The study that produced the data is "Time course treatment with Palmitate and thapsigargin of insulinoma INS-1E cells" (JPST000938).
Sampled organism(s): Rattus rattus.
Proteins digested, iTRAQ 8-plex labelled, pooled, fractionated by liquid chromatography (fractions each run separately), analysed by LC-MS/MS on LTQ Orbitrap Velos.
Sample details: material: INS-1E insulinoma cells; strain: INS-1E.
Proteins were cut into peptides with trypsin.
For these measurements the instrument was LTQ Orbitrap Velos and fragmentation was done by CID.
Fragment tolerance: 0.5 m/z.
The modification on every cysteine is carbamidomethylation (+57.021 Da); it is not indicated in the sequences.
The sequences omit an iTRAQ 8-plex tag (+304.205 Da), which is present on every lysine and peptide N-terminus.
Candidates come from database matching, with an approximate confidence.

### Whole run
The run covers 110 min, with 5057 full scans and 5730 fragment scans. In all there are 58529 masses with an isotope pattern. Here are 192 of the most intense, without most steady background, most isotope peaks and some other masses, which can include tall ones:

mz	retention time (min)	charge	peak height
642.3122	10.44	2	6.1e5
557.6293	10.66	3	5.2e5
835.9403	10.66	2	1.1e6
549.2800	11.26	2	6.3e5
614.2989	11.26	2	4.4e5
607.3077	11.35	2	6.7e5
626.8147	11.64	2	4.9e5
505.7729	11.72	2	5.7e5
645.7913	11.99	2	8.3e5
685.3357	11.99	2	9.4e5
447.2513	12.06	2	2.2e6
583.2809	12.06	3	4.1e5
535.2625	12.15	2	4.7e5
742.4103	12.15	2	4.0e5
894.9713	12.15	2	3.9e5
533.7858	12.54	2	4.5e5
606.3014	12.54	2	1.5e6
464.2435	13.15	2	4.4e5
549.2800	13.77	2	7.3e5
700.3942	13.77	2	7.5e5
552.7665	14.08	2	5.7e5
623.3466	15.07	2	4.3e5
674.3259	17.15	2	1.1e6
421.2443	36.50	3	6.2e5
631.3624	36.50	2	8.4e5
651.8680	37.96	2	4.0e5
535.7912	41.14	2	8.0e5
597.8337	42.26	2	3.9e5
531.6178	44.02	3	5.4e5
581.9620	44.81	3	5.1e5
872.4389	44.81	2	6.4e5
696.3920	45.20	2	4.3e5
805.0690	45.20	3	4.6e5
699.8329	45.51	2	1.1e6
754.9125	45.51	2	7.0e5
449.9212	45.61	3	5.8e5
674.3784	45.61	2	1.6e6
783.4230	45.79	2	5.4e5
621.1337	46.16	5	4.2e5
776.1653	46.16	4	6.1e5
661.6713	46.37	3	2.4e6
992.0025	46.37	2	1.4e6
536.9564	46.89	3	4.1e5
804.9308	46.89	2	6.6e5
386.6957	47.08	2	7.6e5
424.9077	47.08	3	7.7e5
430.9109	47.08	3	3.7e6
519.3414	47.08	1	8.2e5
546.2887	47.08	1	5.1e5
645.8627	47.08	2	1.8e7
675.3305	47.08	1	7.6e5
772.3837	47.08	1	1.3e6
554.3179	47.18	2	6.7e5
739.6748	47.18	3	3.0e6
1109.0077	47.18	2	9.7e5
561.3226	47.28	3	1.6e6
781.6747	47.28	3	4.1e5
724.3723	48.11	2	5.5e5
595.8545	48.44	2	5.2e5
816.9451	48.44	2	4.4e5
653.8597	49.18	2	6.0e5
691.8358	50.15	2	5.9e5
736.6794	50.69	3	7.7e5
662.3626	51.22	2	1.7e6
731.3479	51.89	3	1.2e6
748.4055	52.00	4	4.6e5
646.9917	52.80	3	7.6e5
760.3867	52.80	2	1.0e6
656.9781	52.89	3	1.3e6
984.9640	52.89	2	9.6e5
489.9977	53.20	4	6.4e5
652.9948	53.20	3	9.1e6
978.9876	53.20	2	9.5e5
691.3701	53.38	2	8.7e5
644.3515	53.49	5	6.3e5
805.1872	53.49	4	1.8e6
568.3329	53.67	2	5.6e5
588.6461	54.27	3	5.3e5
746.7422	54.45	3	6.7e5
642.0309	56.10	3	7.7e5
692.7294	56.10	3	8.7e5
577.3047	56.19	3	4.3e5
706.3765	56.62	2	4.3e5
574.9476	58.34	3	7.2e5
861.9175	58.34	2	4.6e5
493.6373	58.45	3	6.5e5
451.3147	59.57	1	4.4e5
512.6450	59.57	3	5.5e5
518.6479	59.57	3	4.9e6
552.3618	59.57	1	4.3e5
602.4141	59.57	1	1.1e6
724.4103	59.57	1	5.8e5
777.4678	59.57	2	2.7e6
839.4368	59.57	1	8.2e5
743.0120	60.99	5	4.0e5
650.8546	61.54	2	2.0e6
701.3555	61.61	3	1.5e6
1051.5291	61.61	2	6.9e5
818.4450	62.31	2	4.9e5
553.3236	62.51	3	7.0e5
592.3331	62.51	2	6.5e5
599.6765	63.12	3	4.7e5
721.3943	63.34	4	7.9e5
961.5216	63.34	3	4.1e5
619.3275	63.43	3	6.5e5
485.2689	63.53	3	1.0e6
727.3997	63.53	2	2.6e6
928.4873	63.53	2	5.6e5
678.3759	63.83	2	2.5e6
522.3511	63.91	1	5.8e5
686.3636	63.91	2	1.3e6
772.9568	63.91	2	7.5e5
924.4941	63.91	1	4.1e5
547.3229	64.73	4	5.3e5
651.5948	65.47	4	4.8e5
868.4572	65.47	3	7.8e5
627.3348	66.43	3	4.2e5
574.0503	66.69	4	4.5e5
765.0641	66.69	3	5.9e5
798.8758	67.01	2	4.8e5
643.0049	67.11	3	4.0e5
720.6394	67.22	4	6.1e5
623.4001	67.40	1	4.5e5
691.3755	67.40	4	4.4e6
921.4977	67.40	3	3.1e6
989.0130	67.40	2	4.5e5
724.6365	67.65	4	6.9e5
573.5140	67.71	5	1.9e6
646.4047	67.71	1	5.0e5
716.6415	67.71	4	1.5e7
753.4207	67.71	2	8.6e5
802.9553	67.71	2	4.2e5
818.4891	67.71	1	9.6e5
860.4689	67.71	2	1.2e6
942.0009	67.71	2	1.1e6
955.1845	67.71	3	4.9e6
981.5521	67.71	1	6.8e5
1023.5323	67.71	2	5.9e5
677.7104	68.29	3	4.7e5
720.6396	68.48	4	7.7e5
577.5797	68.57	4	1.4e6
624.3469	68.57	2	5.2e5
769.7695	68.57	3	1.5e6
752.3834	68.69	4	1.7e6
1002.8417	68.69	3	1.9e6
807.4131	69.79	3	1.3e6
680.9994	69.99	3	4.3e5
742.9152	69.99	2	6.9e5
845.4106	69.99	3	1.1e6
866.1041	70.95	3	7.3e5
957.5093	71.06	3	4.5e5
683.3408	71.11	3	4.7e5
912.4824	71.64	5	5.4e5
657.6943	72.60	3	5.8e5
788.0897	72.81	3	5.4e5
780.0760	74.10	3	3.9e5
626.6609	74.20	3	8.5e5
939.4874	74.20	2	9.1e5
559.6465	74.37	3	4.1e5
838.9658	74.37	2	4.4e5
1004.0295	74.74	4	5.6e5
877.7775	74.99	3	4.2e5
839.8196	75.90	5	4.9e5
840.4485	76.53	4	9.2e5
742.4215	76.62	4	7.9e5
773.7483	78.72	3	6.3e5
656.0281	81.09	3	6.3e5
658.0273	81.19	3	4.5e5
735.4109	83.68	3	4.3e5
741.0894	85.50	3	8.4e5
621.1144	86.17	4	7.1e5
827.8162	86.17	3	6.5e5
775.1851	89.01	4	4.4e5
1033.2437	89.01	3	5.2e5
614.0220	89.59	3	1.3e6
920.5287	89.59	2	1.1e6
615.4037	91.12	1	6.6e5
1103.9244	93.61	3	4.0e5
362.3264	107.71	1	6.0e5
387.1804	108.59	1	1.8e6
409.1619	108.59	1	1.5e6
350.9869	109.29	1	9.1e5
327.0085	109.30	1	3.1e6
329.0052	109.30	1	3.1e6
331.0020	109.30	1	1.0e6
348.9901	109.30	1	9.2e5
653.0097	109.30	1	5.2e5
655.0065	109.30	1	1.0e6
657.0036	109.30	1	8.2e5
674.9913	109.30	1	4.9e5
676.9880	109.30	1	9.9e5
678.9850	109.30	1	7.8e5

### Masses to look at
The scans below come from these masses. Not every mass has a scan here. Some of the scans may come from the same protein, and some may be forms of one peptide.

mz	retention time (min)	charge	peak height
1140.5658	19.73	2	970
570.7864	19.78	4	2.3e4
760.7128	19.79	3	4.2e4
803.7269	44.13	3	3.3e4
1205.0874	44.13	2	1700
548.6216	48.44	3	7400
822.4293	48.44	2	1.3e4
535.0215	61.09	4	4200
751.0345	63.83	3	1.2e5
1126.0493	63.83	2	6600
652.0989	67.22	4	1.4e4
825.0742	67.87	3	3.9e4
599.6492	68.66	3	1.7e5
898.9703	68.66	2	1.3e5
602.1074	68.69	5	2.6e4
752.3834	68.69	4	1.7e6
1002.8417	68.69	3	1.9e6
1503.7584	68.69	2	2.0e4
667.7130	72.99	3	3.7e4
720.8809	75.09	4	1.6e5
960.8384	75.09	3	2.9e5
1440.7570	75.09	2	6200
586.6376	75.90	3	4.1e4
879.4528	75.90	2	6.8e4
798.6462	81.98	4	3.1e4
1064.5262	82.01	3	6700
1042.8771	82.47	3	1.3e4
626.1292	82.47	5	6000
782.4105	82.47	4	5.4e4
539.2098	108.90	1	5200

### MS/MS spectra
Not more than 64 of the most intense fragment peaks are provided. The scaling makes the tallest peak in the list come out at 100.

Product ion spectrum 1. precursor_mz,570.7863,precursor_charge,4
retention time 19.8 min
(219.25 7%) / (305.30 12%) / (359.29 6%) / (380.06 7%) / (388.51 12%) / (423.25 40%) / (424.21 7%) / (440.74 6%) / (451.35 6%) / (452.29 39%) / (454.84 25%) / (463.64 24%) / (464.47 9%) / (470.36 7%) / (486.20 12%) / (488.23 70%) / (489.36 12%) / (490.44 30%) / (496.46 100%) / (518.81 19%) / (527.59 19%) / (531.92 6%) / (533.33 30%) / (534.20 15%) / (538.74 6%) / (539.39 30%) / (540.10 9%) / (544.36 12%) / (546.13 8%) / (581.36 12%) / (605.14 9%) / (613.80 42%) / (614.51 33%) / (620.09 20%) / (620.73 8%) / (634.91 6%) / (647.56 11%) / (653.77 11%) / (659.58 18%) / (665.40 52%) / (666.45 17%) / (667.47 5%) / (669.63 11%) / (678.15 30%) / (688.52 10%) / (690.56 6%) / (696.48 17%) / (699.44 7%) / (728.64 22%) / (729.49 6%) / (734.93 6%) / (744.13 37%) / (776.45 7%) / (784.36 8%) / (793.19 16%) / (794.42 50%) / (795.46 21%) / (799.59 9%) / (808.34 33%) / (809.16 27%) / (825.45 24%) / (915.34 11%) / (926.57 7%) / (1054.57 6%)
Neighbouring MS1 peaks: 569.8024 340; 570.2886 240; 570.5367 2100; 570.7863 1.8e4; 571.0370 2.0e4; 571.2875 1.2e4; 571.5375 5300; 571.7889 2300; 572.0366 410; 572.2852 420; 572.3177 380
Call: M[Oxidation]EDETQKELETM[Oxidation]R (confident)
Protein: Phosphatidylinositol transfer protein beta isoform (Pitpnb, P53812, Rattus norvegicus)
Labelled peaks: y5 (665.40), y6 (794.42), y7²⁺ (613.80), y3 (423.25), b1 (452.29), b7²⁺ (744.13), b8²⁺ (808.34), y8²⁺ (678.15), b4 (825.45), y9²⁺ (728.64), y6 M+1 (795.46), b6-H2O²⁺ (518.81), y5 M+1 (666.45), b3 (696.48), y10²⁺ (793.19), y9³⁺ (486.20), b2 (581.36), y12²⁺ (915.34), b8-H2O²⁺ (799.59), b5 (926.57), y6-H2O (776.45), b6 (1054.57), b7-H2O²⁺ (734.93)

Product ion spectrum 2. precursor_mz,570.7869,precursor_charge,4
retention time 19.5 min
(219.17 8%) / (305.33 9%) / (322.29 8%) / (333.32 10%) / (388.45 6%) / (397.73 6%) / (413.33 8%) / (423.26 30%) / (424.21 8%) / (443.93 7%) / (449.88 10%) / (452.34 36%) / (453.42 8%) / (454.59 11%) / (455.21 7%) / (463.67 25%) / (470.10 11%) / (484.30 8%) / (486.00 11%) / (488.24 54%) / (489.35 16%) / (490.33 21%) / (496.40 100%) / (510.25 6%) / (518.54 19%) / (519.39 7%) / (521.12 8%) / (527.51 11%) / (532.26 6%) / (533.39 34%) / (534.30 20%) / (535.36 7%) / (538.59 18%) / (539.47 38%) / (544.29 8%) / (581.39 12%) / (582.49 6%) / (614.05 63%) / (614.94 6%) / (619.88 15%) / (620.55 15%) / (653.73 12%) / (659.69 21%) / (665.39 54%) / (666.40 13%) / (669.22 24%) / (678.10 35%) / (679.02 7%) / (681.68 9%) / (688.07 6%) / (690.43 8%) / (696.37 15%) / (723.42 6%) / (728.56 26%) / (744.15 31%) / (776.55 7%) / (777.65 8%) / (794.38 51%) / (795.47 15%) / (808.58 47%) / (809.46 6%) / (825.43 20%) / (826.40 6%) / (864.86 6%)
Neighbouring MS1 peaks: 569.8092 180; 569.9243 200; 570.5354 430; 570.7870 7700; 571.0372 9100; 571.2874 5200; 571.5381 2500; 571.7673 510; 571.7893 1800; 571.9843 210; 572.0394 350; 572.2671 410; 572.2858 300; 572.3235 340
The same precursor as scan 1 and at about the same time. Shared peaks include that scan's b7²⁺, b8²⁺, y3, y5, y6, y7²⁺, y8²⁺ and y9²⁺.
Call: M[Oxidation]EDETQKELETM[Oxidation]R (confident)
Protein: Phosphatidylinositol transfer protein beta isoform (Pitpnb, P53812, Rattus norvegicus)
Labelled peaks: y7²⁺ (614.05), y5 (665.39), y6 (794.38), b8²⁺ (808.58), b1 (452.34), y8²⁺ (678.10), b7²⁺ (744.15), y3 (423.26), y9²⁺ (728.56), b4 (825.43), b3 (696.37), y6 M+1 (795.47), y5 M+1 (666.40), b2 (581.39), y5²⁺ (333.32), y2 (322.29), b1 M+1 (453.42), b4 M+1 (826.40), b2 M+1 (582.49), y6²⁺ (397.73)

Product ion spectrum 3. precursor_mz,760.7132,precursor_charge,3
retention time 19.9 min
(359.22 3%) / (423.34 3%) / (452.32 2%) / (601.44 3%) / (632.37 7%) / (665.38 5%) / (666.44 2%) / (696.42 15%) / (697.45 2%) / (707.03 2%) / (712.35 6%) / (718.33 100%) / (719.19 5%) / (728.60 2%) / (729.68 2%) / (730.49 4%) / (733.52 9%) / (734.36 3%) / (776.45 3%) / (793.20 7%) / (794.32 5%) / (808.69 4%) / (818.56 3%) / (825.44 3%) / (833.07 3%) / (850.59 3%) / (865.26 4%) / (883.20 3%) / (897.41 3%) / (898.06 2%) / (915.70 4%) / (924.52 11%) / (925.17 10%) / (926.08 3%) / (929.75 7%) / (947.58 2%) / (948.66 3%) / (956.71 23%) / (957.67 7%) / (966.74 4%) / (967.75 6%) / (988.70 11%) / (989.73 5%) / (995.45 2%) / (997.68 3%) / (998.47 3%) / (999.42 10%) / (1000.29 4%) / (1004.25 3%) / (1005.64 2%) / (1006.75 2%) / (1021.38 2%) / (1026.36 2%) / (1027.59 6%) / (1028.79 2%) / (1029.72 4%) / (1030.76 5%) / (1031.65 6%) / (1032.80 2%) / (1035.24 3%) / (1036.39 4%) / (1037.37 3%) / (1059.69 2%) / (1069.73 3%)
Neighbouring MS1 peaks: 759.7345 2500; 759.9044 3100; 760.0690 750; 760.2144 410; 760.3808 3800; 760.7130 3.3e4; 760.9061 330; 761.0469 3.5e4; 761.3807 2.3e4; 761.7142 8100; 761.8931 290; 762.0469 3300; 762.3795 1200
Same neutral mass as scan 2, in a different charge state and at about the same time. Recurring here: scan 2's b1, b3, b4, y3 and y5.
Call: M[Oxidation]EDETQKELETM[Oxidation]R (confident)
Protein: Phosphatidylinositol transfer protein beta isoform (Pitpnb, P53812, Rattus norvegicus)
Labelled peaks: b3 (696.42), y5 (665.38), y3 (423.34), b4 (825.44), y11²⁺ (850.59), b3 M+1 (697.45), b1 (452.32), y5 M+1 (666.44)

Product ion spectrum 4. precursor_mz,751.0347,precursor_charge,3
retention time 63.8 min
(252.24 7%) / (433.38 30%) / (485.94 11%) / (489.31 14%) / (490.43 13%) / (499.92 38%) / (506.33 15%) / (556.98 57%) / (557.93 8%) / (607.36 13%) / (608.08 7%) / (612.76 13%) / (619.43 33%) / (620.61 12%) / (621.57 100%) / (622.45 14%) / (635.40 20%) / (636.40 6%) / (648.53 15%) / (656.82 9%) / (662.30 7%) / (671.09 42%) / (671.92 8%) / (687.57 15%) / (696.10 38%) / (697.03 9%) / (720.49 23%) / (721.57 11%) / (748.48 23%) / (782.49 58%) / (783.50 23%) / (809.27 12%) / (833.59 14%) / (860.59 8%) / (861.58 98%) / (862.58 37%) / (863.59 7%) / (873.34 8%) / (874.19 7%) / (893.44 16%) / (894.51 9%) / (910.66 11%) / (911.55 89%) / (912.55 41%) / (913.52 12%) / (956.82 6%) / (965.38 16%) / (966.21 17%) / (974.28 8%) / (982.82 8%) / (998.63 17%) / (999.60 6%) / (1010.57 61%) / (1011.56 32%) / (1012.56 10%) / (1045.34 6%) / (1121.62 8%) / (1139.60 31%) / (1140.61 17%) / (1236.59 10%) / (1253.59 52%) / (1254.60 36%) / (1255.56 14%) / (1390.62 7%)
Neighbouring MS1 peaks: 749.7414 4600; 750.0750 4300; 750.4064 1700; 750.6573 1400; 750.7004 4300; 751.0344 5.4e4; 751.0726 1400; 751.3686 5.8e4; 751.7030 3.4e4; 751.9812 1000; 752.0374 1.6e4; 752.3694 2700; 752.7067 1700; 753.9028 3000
Call: QGEEIHNEVEFEW[Dioxidation]LR (fairly confident)
Protein: Alpha-ketoglutarate-dependent dioxygenase FTO (Fto, Q2A121, Rattus norvegicus)
Labelled peaks: b8²⁺ (621.57), b5 (861.58), y6 (911.55), y7 (1010.57), y5 (782.49), b7²⁺ (556.98), y9 (1253.59), b9²⁺ (671.09), y6 M+1 (912.55), b6²⁺ (499.92), y10²⁺ (696.10), b5 M+1 (862.58), y9 M+1 (1254.60), b3 (619.43), y7 M+1 (1011.56), y8 (1139.60), b1 (433.38), y5 M+1 (783.50), b4 (748.48), a4 (720.49), y4 (635.40), y8 M+1 (1140.61), b6 (998.63), y6-H2O (893.44), y3 (506.33), y3-NH3 (489.31), a5 (833.59), y14³⁺ (607.36), b11²⁺ (809.27), b3 M+1 (620.61), y8-H2O (1121.62), b13²⁺ (982.82), y10 (1390.62), b6 M+1 (999.60), y4 M+1 (636.40)

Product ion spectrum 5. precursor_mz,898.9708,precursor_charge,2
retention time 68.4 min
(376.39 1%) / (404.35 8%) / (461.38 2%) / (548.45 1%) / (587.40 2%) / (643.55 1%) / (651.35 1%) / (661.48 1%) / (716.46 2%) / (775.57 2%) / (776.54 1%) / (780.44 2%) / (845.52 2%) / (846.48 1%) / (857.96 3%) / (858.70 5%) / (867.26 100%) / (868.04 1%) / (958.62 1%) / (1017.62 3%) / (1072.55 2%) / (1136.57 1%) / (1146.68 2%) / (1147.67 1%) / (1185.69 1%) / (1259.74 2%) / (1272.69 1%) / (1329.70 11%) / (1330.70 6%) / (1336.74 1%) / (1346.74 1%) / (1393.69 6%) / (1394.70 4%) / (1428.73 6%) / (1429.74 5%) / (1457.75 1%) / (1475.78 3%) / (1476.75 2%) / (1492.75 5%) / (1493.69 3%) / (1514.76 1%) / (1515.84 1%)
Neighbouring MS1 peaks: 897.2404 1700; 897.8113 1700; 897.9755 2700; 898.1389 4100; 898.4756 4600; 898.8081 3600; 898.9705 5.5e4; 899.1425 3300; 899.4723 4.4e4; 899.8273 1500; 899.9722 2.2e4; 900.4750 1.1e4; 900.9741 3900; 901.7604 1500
Call: VGSLNLEELSEM[Oxidation]R (confident)
Protein: Protein OS-9 (Os9, Q5RKH6, Rattus norvegicus)
Labelled peaks: b10-NH3 (1329.70), b1 (404.35), y12 (1393.69), b10-NH3 M+1 (1330.70), y12 M+1 (1394.70), b7 (1017.62), b11 (1475.78), b8 (1146.68), b5 (775.57), b11 M+1 (1476.75), b9 (1259.74), b2 (461.38), y5 (651.35), b8 M+1 (1147.67), b4 (661.48), b5 M+1 (776.54)

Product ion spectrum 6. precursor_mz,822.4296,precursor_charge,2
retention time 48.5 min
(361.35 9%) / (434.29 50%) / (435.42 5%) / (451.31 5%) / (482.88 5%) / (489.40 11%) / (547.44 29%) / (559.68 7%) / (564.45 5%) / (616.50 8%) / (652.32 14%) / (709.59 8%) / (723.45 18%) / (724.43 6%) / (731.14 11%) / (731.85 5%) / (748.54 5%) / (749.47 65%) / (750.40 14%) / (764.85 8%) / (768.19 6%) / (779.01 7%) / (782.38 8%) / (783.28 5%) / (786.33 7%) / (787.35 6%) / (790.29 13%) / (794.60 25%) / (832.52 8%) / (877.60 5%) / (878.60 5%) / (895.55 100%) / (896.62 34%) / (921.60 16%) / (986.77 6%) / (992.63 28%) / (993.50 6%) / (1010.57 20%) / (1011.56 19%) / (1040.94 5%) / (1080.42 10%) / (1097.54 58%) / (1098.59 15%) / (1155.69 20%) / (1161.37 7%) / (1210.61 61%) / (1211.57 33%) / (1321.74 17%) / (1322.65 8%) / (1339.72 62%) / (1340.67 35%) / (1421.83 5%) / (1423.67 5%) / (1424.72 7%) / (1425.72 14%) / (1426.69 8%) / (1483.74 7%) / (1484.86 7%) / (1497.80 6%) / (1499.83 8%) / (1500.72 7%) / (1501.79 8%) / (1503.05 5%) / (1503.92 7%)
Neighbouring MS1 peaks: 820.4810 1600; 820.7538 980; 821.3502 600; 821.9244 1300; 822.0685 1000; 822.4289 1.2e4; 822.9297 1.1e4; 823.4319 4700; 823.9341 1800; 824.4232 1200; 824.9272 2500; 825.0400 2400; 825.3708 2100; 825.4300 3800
Call: ELSDTAAYQSVR (confident)
Protein: Sialate O-acetylesterase (Siae, P82450, Rattus norvegicus)
Labelled peaks: y8 (895.55), b4 (749.47), y11 (1210.61), y10 (1097.54), b1 (434.29), y8 M+1 (896.62), y11 M+1 (1211.57), b2 (547.44), b7 (992.63), y7 (794.60), b8 (1155.69), y9 (1010.57), y6 (723.45), b6 (921.60), y10 M+1 (1098.59), b4 M+1 (750.40), y5 (652.32), y4 (489.40), y3 (361.35), b5-H2O (832.52), b3-H2O (616.50), y6 M+1 (724.43), y8-NH3 (878.60), y8-H2O (877.60), b1 M+1 (435.42)

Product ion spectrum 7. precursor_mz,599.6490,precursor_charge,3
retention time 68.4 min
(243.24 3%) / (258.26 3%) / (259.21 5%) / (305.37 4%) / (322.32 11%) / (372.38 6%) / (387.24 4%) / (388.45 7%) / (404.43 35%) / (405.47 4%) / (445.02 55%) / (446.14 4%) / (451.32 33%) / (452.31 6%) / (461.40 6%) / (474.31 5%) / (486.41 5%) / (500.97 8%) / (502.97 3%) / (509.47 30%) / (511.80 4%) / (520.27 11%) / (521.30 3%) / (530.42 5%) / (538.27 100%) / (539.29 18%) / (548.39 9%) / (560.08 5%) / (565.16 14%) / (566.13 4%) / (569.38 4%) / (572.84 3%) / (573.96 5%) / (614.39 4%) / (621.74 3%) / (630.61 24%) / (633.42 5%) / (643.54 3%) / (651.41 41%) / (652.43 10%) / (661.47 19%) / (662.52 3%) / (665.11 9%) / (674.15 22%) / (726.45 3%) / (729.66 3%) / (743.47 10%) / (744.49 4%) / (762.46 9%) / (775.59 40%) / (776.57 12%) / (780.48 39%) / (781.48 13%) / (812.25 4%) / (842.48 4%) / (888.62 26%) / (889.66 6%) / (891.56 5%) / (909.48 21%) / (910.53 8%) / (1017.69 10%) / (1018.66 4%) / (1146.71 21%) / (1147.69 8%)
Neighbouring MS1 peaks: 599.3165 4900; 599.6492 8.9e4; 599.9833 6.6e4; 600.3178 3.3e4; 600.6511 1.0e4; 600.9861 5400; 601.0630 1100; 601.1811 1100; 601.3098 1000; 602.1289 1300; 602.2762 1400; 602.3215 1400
The same neutral mass as scan 5, at another charge and at about the same time. Shared peaks include that scan's b1, b2, b4, b5, b7, b8 and y5.
Call: VGSLNLEELSEM[Oxidation]R (confident)
Protein: Protein OS-9 (Os9, Q5RKH6, Rattus norvegicus)
Labelled peaks: y4 (538.27), b6²⁺ (445.02), y5 (651.41), b5 (775.59), y6 (780.48), b1 (404.43), y3 (451.32), b7²⁺ (509.47), b6 (888.62), b9²⁺ (630.61), b10²⁺ (674.15), y7 (909.48), b8 (1146.71), b4 (661.47), y4 M+1 (539.29), b8-H2O²⁺ (565.16), y6 M+1 (781.48), b5 M+1 (776.57), y2 (322.32), y4-H2O (520.27), b7 (1017.69), y5 M+1 (652.43), b3 (548.39), b10-H2O²⁺ (665.11), y6-H2O (762.46), y7 M+1 (910.53), b8 M+1 (1147.69), b6 M+1 (889.66), y3 M+1 (452.31), b2 (461.40), b8²⁺ (573.96), b3-H2O (530.42), y8²⁺ (511.80), b1 M+1 (405.47), b7 M+1 (1018.66), b4-H2O (643.54), b4 M+1 (662.52)

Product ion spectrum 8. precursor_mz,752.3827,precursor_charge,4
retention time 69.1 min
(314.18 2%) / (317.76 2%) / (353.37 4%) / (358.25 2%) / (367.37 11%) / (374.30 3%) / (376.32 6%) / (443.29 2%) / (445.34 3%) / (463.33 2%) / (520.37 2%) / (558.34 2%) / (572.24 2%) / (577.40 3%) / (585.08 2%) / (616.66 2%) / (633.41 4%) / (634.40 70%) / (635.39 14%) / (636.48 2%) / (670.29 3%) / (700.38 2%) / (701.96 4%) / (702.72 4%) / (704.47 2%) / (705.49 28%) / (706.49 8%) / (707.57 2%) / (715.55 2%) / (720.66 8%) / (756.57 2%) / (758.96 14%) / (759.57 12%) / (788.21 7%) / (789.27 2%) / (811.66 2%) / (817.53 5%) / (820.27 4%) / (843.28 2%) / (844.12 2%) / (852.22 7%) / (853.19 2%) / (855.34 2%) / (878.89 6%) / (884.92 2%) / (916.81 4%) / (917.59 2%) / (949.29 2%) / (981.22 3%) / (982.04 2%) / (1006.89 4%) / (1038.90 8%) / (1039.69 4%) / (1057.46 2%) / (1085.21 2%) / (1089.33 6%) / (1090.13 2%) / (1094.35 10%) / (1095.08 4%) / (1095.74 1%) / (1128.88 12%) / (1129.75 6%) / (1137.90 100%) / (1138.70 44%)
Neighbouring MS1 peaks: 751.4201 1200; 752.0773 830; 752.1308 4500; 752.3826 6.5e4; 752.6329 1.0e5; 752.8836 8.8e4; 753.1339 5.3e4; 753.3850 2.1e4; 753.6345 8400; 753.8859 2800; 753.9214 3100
Call: ASGGGVPTDEEQATGLEREIM[Oxidation]IAAQR (confident)
Protein: Cytochrome c oxidase subunit 5B, mitochondrial (Cox5b, P12075, Rattus norvegicus)
Labelled peaks: y20²⁺ (1137.90), b5 (634.40), y6 (705.49), y20³⁺ (758.96), b5 M+1 (635.39), y20-H2O²⁺ (1128.88), b6²⁺ (367.37), y19-H2O³⁺ (720.66), y18²⁺ (1038.90), y6 M+1 (706.49), y14²⁺ (788.21), y15²⁺ (852.22), y19²⁺ (1089.33), b1 (376.32), y16²⁺ (916.81), y12²⁺ (701.96), y6²⁺ (353.37), b19²⁺ (1095.08), y3 (374.30), y17²⁺ (981.22), b4 (577.40), b3 (520.37)

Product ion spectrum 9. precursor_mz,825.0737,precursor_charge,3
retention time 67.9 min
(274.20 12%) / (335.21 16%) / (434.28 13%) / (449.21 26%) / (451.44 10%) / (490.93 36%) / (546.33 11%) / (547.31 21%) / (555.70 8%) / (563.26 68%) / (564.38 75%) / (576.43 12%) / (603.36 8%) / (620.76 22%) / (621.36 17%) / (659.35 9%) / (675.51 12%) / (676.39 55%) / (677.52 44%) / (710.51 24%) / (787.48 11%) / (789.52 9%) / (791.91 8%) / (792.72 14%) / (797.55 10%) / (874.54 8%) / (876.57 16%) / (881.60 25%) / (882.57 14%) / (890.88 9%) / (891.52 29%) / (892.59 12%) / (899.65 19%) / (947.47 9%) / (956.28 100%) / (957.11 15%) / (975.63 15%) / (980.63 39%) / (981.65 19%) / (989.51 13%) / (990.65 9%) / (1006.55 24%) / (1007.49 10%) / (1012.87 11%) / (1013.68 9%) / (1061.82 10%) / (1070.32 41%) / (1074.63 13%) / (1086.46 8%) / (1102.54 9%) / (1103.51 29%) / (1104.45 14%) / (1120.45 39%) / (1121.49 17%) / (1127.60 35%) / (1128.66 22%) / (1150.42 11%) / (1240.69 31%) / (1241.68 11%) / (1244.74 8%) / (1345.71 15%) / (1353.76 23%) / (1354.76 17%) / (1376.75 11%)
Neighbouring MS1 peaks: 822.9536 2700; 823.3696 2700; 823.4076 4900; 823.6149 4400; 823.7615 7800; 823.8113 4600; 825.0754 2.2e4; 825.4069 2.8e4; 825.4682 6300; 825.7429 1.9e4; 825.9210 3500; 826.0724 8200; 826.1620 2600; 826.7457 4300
Call: ELYGNVM[Oxidation]LLNDSQLNNCR (confident)
Protein: E3 ubiquitin-protein ligase UHRF1 (Uhrf1, Q7TPK1, Rattus norvegicus)
Labelled peaks: b14²⁺ (956.28), b7²⁺ (564.38), y4 (563.26), y5 (676.39), b16²⁺ (1070.32), y9 (1120.45), b6 (980.63), b6²⁺ (490.93), b7 (1127.60), b8 (1240.69), y7 (891.52), y3 (449.21), b5 (881.60), y8 (1006.55), b3 (710.51), b9 (1353.76), b7 M+1 (1128.66), b2 (547.31), b13²⁺ (899.65), b6 M+1 (981.65), b9 M+1 (1354.76), y9 M+1 (1121.49), y2 (335.21), y8-NH3 (989.51), b1 (434.28), y7 M+1 (892.59), y6-NH3 (787.48), y4-NH3 (546.33), b8 M+1 (1241.68), b17²⁺ (1150.42), y8 M+1 (1007.49), y5-NH3 (659.35), y8-NH3 M+1 (990.65), b11²⁺ (791.91)

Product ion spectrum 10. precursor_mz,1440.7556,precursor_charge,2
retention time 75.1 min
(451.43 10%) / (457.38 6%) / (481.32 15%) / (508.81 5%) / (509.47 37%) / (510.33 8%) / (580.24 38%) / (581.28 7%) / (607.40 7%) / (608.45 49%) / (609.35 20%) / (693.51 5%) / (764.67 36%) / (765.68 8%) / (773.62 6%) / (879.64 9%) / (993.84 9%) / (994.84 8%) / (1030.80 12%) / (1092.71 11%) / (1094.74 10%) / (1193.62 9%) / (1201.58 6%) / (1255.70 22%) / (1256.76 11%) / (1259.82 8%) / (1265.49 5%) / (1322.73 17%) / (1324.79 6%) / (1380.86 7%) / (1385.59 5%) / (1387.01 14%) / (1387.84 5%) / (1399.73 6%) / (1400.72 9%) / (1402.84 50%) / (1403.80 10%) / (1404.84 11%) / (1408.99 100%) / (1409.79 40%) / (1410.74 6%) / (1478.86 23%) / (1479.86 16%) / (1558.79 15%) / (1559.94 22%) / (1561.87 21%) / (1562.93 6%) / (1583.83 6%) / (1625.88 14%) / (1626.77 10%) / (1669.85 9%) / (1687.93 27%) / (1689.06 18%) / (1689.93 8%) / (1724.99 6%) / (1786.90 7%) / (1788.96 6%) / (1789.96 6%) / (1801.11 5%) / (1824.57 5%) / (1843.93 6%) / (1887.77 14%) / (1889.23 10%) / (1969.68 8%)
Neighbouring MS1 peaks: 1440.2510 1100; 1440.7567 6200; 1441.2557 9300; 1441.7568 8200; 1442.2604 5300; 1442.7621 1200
Call: GFVPNM[Oxidation]QVEGVFYVNDALEK (confident)
Protein: RNA-splicing ligase RtcB homolog (Rtcb, Q6AYT3, Rattus norvegicus)
Labelled peaks: y9 (1402.84), b3 (608.45), y2 or a3 (580.24), b2 (509.47), y4 (764.67), y12 (1687.93), b11 (1478.86), y8 (1255.70), b3 M+1 (609.35), y12 M+1 (1689.06), b9 (1322.73), b11 M+1 (1479.86), a2 (481.32), y11 (1558.79), b12 (1625.88), y7 (1092.71), y8 M+1 (1256.76), b7 (1094.74), y1 (451.43), y9 M+1 (1403.80), b12 M+1 (1626.77), b8 (1193.62), y5 (879.64), y12-H2O (1669.85), y4 M+1 (765.68), b2 M+1 (510.33), y13 (1786.90), b13 M+1 (1789.96), b13 (1788.96), y3 (693.51)

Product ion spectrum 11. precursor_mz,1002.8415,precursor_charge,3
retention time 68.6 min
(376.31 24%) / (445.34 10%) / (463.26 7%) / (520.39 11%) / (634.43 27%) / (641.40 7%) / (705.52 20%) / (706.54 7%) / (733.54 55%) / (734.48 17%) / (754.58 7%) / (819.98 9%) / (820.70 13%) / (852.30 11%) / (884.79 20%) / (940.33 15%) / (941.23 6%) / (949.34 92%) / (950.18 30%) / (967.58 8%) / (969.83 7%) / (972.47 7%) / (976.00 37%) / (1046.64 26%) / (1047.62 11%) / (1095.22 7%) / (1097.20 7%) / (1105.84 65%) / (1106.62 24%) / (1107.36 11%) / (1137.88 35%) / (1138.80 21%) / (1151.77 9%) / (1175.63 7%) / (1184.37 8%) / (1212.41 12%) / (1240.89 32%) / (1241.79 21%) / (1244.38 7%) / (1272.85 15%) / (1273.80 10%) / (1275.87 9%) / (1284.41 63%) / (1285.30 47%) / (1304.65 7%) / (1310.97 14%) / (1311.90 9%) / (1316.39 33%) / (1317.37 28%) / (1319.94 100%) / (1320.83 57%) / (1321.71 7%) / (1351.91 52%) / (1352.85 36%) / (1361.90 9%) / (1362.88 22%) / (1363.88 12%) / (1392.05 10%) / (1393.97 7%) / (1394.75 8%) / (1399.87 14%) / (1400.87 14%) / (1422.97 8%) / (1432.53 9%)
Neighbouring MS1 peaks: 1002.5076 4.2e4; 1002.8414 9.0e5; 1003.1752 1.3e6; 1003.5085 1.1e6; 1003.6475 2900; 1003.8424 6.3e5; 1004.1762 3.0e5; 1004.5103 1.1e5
The same neutral mass as scan 8, at another charge. Shared peaks include scan 8's b1, b3, b5, b19²⁺, y15²⁺ and y20²⁺.
Call: ASGGGVPTDEEQATGLEREIM[Oxidation]IAAQR (confident)
Protein: Cytochrome c oxidase subunit 5B, mitochondrial (Cox5b, P12075, Rattus norvegicus)
Labelled peaks: b6 (733.54), y20²⁺ (1137.88), y25²⁺ (1316.39), b5 (634.43), b9 (1046.64), b1 (376.31), y6 or a6 (705.52), b6 M+1 (734.48), y24²⁺ or b22-H2O²⁺ (1272.85), b3 (520.39), b9 M+1 (1047.62), y15²⁺ (852.30), y4 (445.34), b20²⁺ (1151.77), b2 (463.26), b11 (1304.65), b10 (1175.63), b19²⁺ (1095.22), y23²⁺ (1244.38)

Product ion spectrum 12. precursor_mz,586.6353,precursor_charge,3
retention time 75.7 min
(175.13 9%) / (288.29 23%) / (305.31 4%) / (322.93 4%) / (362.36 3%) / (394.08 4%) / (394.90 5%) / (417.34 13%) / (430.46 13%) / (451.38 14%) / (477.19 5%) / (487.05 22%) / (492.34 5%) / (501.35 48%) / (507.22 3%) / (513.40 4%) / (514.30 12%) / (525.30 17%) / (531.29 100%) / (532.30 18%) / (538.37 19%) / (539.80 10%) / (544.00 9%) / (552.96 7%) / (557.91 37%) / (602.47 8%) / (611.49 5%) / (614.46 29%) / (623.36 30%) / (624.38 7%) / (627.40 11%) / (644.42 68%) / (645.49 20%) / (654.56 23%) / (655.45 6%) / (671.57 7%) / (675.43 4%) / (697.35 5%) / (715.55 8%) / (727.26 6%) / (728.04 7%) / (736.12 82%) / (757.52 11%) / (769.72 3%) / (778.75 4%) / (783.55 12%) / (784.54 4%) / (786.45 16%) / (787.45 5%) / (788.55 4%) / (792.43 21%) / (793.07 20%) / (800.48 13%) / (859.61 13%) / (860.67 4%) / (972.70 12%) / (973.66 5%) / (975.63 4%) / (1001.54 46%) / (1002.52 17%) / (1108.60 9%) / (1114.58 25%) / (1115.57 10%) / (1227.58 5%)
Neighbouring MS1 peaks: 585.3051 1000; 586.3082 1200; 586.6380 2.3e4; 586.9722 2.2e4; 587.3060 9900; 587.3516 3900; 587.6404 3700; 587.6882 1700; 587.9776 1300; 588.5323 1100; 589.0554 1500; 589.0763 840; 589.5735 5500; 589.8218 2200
Call: GYEEW[Dioxidation]LLNEIR (fairly confident)
Protein: Alpha-actinin-4 (Actn4, Q9QXQ0, Rattus norvegicus) (or a close relative)
Labelled peaks: y4 (531.29), b9²⁺ (736.12), y5 (644.42), b5²⁺ (501.35), b5 (1001.54), b6²⁺ (557.91), b7²⁺ (614.46), b6 (1114.58), y2 (288.29), b10²⁺ (792.43), y5 M+1 (645.49), y4 M+1 (532.30), b5 M+1 (1002.52), b2 (525.30), y3 (417.34), y4-NH3 (514.30), b4 or b10-H2O²⁺ (783.55), y6 (757.52), y5-NH3 (627.40), b6 M+1 (1115.57), y1 (175.13), y8-H2O²⁺ (544.00), y8²⁺ (552.96), b8²⁺ (671.57), b5-H2O²⁺ (492.34), b7 (1227.58), y5²⁺ (322.93), y7 (975.63), y4-H2O (513.40), b1 (362.36)

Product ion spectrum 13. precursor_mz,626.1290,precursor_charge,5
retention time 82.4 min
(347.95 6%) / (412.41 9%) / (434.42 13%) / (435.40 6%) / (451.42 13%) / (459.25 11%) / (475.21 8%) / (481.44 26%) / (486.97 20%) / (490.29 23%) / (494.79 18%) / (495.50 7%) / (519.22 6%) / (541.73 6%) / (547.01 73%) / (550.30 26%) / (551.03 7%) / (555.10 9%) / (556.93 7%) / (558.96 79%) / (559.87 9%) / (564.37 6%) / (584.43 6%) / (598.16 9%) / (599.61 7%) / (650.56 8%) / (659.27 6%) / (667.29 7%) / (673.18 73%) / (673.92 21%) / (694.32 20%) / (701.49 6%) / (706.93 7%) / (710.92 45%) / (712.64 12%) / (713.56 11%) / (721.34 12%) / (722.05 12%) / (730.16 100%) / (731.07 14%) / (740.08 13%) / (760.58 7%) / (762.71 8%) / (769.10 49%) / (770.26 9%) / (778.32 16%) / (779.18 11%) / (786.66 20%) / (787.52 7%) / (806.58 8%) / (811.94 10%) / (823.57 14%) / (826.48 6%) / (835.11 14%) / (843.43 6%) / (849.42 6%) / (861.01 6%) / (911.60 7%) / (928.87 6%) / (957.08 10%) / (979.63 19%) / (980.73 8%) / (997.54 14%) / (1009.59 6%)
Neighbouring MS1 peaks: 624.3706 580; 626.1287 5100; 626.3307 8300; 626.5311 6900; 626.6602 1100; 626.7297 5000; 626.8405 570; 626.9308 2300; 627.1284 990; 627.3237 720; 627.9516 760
Call: ELFESSLCGDLLNEVQASEHLK (confident)
Protein: Nuclear receptor binding SET domain protein 3 (Nsd3, A0A0G2K001, Rattus norvegicus)
Labelled peaks: y10²⁺ (730.16), y7²⁺ (558.96), y15³⁺ or y9²⁺ (673.18), y18³⁺ (769.10), y16³⁺ (710.92), b3 (694.32), y11²⁺ (786.66), b6-H2O (979.63), b6 (997.54), b12²⁺ (835.11), b4 (823.57), y17³⁺ (740.08), y1 (451.42), b1 or y1-NH3 (434.42), y19³⁺ (811.94), b6-H2O M+1 (980.73), y3 (701.49), y2 (564.37)

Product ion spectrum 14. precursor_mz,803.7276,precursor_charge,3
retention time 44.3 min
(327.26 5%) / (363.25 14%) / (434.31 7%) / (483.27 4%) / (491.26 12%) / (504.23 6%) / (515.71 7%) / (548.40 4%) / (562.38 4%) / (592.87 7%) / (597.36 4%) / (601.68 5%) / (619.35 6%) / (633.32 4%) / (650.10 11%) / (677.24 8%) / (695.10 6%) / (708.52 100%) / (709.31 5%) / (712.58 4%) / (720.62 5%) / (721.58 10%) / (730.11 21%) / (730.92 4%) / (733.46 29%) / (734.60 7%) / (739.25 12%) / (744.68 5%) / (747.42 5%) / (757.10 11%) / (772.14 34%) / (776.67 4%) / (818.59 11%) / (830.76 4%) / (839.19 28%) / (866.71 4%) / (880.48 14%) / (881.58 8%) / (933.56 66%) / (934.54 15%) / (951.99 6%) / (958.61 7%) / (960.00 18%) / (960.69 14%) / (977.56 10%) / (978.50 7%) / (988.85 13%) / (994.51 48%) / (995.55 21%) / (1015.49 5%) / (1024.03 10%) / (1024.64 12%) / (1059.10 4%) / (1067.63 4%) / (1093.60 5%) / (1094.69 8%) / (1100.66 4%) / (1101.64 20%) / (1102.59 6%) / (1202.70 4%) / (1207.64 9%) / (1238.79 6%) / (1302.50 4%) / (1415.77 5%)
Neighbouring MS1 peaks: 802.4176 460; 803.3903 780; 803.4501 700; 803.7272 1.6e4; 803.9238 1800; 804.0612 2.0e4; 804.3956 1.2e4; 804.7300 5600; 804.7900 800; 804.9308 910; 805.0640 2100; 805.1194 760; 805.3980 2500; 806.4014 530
Call: AQENADPATNVNFNQGASTR (confident)
Protein: Trophinin (AABR07037520.1, M0R5Z6, Rattus norvegicus)
Labelled peaks: b11²⁺ (708.52), b6 (933.56), y9 (994.51), y7 (733.46), b13²⁺ (839.19), y14-H2O²⁺ (730.11), y9 M+1 (995.55), b8 (1101.64), b15²⁺ (960.00), b6 M+1 (934.54), y3 (363.25), y8 (880.48), b16²⁺ (988.85), y5 (491.26), y14²⁺ (739.25), b5 (818.59), b10-H2O²⁺ (650.10), b17²⁺ (1024.03), y9-NH3 (977.56), y11 (1207.64), y8 M+1 (881.58), y9-NH3 M+1 (978.50), y4 (434.31), y7 M+1 (734.60), y6 (619.35), b8 M+1 (1102.59), b2 (504.23), y10 (1093.60), b11 (1415.77), b4 (747.42), b9 (1202.70), b3 (633.32), b18²⁺ (1067.63)

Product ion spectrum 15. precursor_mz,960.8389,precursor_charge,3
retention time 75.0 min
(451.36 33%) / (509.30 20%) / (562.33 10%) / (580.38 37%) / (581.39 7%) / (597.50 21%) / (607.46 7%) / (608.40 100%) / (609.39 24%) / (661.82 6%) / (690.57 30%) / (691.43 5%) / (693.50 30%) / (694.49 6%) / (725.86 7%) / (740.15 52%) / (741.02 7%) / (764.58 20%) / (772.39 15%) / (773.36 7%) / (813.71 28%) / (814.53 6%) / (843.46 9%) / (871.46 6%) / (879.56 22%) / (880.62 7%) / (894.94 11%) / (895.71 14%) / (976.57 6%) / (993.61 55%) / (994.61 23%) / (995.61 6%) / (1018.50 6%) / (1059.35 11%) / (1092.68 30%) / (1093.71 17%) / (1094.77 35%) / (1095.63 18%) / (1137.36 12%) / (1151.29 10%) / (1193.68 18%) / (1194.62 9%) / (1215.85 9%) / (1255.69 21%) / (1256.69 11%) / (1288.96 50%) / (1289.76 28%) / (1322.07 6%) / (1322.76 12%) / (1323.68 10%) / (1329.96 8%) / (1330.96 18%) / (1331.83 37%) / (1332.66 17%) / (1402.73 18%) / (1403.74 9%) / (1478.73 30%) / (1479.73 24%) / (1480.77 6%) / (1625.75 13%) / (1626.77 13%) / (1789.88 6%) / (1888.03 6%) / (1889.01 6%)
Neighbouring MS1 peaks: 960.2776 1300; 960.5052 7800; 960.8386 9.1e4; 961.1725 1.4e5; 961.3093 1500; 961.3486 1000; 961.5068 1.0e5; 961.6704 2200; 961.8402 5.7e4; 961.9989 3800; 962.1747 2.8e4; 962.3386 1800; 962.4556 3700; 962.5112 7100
The same neutral mass as scan 10, in a different charge state and at about the same time. Shared peaks include scan 10's b12, y1, y3, y4, y5, y7, y8 and y9.
Call: GFVPNM[Oxidation]QVEGVFYVNDALEK (confident)
Protein: RNA-splicing ligase RtcB homolog (Rtcb, Q6AYT3, Rattus norvegicus)
Labelled peaks: b3 (608.40), y6 (993.61), b11²⁺ (740.15), y2 (580.38), b17²⁺ (1094.77), y1 (451.36), b11 (1478.73), b10²⁺ (690.57), y7 (1092.68), y3 (693.50), b12²⁺ (813.71), b3 M+1 (609.39), b11 M+1 (1479.73), y6 M+1 (994.61), y5 (879.56), y8 (1255.69), b8²⁺ (597.50), y4 (764.58), b2 (509.30), b8 (1193.68), y9 (1402.73), y7 M+1 (1093.71), b12 (1625.75), b12 M+1 (1626.77), y17²⁺ (1137.36), b9 (1322.76), b16²⁺ (1059.35), y8 M+1 (1256.69), b13²⁺ (894.94), y2-H2O (562.33), b18²⁺ (1151.29), b9 M+1 (1323.68), b8 M+1 (1194.62), y9 M+1 (1403.74), b19²⁺ (1215.85), y5 M+1 (880.62), y2 M+1 (581.39), y3 M+1 (694.49), b14 M+1 (1889.01), y6-NH3 (976.57), b14 (1888.03), b9²⁺ (661.82)

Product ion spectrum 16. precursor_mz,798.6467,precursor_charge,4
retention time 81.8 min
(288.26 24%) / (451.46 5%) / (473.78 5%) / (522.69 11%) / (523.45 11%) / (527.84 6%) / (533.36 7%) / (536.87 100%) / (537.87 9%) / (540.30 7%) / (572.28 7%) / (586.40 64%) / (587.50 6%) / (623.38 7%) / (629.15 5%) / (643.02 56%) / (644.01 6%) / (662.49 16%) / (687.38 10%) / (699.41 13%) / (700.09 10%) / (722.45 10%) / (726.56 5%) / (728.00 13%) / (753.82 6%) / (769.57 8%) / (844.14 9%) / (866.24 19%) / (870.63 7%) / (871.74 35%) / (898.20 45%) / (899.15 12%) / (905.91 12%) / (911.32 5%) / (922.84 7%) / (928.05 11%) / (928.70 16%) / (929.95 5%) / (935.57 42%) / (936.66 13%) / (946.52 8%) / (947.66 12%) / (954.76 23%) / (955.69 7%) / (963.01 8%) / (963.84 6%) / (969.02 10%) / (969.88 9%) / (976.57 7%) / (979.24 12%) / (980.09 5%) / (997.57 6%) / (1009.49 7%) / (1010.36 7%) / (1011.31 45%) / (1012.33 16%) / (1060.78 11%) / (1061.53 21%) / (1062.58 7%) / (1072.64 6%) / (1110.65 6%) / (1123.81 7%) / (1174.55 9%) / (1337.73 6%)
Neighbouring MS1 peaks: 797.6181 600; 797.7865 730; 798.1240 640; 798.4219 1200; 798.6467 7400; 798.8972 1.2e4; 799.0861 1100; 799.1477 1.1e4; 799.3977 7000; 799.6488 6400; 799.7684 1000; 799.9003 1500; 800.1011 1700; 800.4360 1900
Call: VEESGEHVILGTGELYLDCVM[Oxidation]HDLR (confident)
Protein: 116 kDa U5 small nuclear ribonucleoprotein component (Eftud2, F1LM66, Rattus norvegicus)
Labelled peaks: b7²⁺ (536.87), b8²⁺ (586.40), b9²⁺ (643.02), y17²⁺ (1011.31), y15²⁺ (898.20), b6 (935.57), b14²⁺ (871.74), y2 (288.26), y16²⁺ (954.76), y8 (1061.53), b3 (662.49), b11²⁺ (728.00), b10²⁺ (699.41), b6 M+1 (936.66), y4-NH3 (523.45), y18²⁺ (1060.78), b15²⁺ (928.05), y5 (687.38), b23³⁺ (969.02), y9 (1174.55), y7 (946.52), b16²⁺ (1009.49), y4 (540.30), b2 (533.36), y8 M+1 (1062.58), b18²⁺ (1123.81), b7 (1072.64), y10 (1337.73), y7²⁺ (473.78)

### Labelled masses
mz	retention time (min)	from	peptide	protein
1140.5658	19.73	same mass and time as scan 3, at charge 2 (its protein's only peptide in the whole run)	M[Oxidation]EDETQKELETM[Oxidation]R	Pitpnb (rests on one peptide)
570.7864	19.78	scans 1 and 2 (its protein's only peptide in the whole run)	M[Oxidation]EDETQKELETM[Oxidation]R	Pitpnb (rests on one peptide)
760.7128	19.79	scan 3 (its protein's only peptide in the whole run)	M[Oxidation]EDETQKELETM[Oxidation]R	Pitpnb (rests on one peptide)
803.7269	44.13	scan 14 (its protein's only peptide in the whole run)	AQENADPATNVNFNQGASTR	Trophinin (M0R5Z6) (rests on one peptide)
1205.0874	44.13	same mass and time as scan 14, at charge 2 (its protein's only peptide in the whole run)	AQENADPATNVNFNQGASTR	Trophinin (M0R5Z6) (rests on one peptide)
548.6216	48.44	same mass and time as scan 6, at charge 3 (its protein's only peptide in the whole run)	ELSDTAAYQSVR	Siae (rests on one peptide)
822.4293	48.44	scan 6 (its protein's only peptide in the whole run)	ELSDTAAYQSVR	Siae (rests on one peptide)
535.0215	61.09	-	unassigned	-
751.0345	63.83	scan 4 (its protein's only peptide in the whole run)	QGEEIHNEVEFEW[Dioxidation]LR	Fto (rests on one peptide)
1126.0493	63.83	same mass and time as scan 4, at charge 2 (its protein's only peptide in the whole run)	QGEEIHNEVEFEW[Dioxidation]LR	Fto (rests on one peptide)
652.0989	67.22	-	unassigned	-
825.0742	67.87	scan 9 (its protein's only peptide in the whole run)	ELYGNVM[Oxidation]LLNDSQLNNCR	Uhrf1 (rests on one peptide)
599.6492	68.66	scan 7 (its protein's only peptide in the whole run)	VGSLNLEELSEM[Oxidation]R	Os9 (rests on one peptide)
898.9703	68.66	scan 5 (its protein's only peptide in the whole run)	VGSLNLEELSEM[Oxidation]R	Os9 (rests on one peptide)
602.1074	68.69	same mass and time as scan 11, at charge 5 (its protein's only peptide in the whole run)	ASGGGVPTDEEQATGLEREIM[Oxidation]IAAQR	Cox5b (rests on one peptide)
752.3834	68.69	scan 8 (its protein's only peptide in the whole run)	ASGGGVPTDEEQATGLEREIM[Oxidation]IAAQR	Cox5b (rests on one peptide)
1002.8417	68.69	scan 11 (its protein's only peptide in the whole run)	ASGGGVPTDEEQATGLEREIM[Oxidation]IAAQR	Cox5b (rests on one peptide)
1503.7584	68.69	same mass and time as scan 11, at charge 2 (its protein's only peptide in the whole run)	ASGGGVPTDEEQATGLEREIM[Oxidation]IAAQR	Cox5b (rests on one peptide)
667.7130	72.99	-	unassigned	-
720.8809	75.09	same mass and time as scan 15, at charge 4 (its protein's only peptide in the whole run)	GFVPNM[Oxidation]QVEGVFYVNDALEK	Rtcb (rests on one peptide)
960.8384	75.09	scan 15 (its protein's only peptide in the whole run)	GFVPNM[Oxidation]QVEGVFYVNDALEK	Rtcb (rests on one peptide)
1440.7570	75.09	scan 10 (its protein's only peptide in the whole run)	GFVPNM[Oxidation]QVEGVFYVNDALEK	Rtcb (rests on one peptide)
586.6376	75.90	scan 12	GYEEW[Dioxidation]LLNEIR	Actn4 (or a close relative)
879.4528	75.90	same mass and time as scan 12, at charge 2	GYEEW[Dioxidation]LLNEIR	Actn4 (or a close relative)
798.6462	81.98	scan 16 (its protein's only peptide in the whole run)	VEESGEHVILGTGELYLDCVM[Oxidation]HDLR	Eftud2 (rests on one peptide)
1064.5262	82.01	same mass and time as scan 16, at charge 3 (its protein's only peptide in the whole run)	VEESGEHVILGTGELYLDCVM[Oxidation]HDLR	Eftud2 (rests on one peptide)
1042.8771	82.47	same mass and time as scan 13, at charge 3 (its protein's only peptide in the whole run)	ELFESSLCGDLLNEVQASEHLK	Nsd3 (rests on one peptide)
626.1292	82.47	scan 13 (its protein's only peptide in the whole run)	ELFESSLCGDLLNEVQASEHLK	Nsd3 (rests on one peptide)
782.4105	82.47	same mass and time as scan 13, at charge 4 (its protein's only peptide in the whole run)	ELFESSLCGDLLNEVQASEHLK	Nsd3 (rests on one peptide)
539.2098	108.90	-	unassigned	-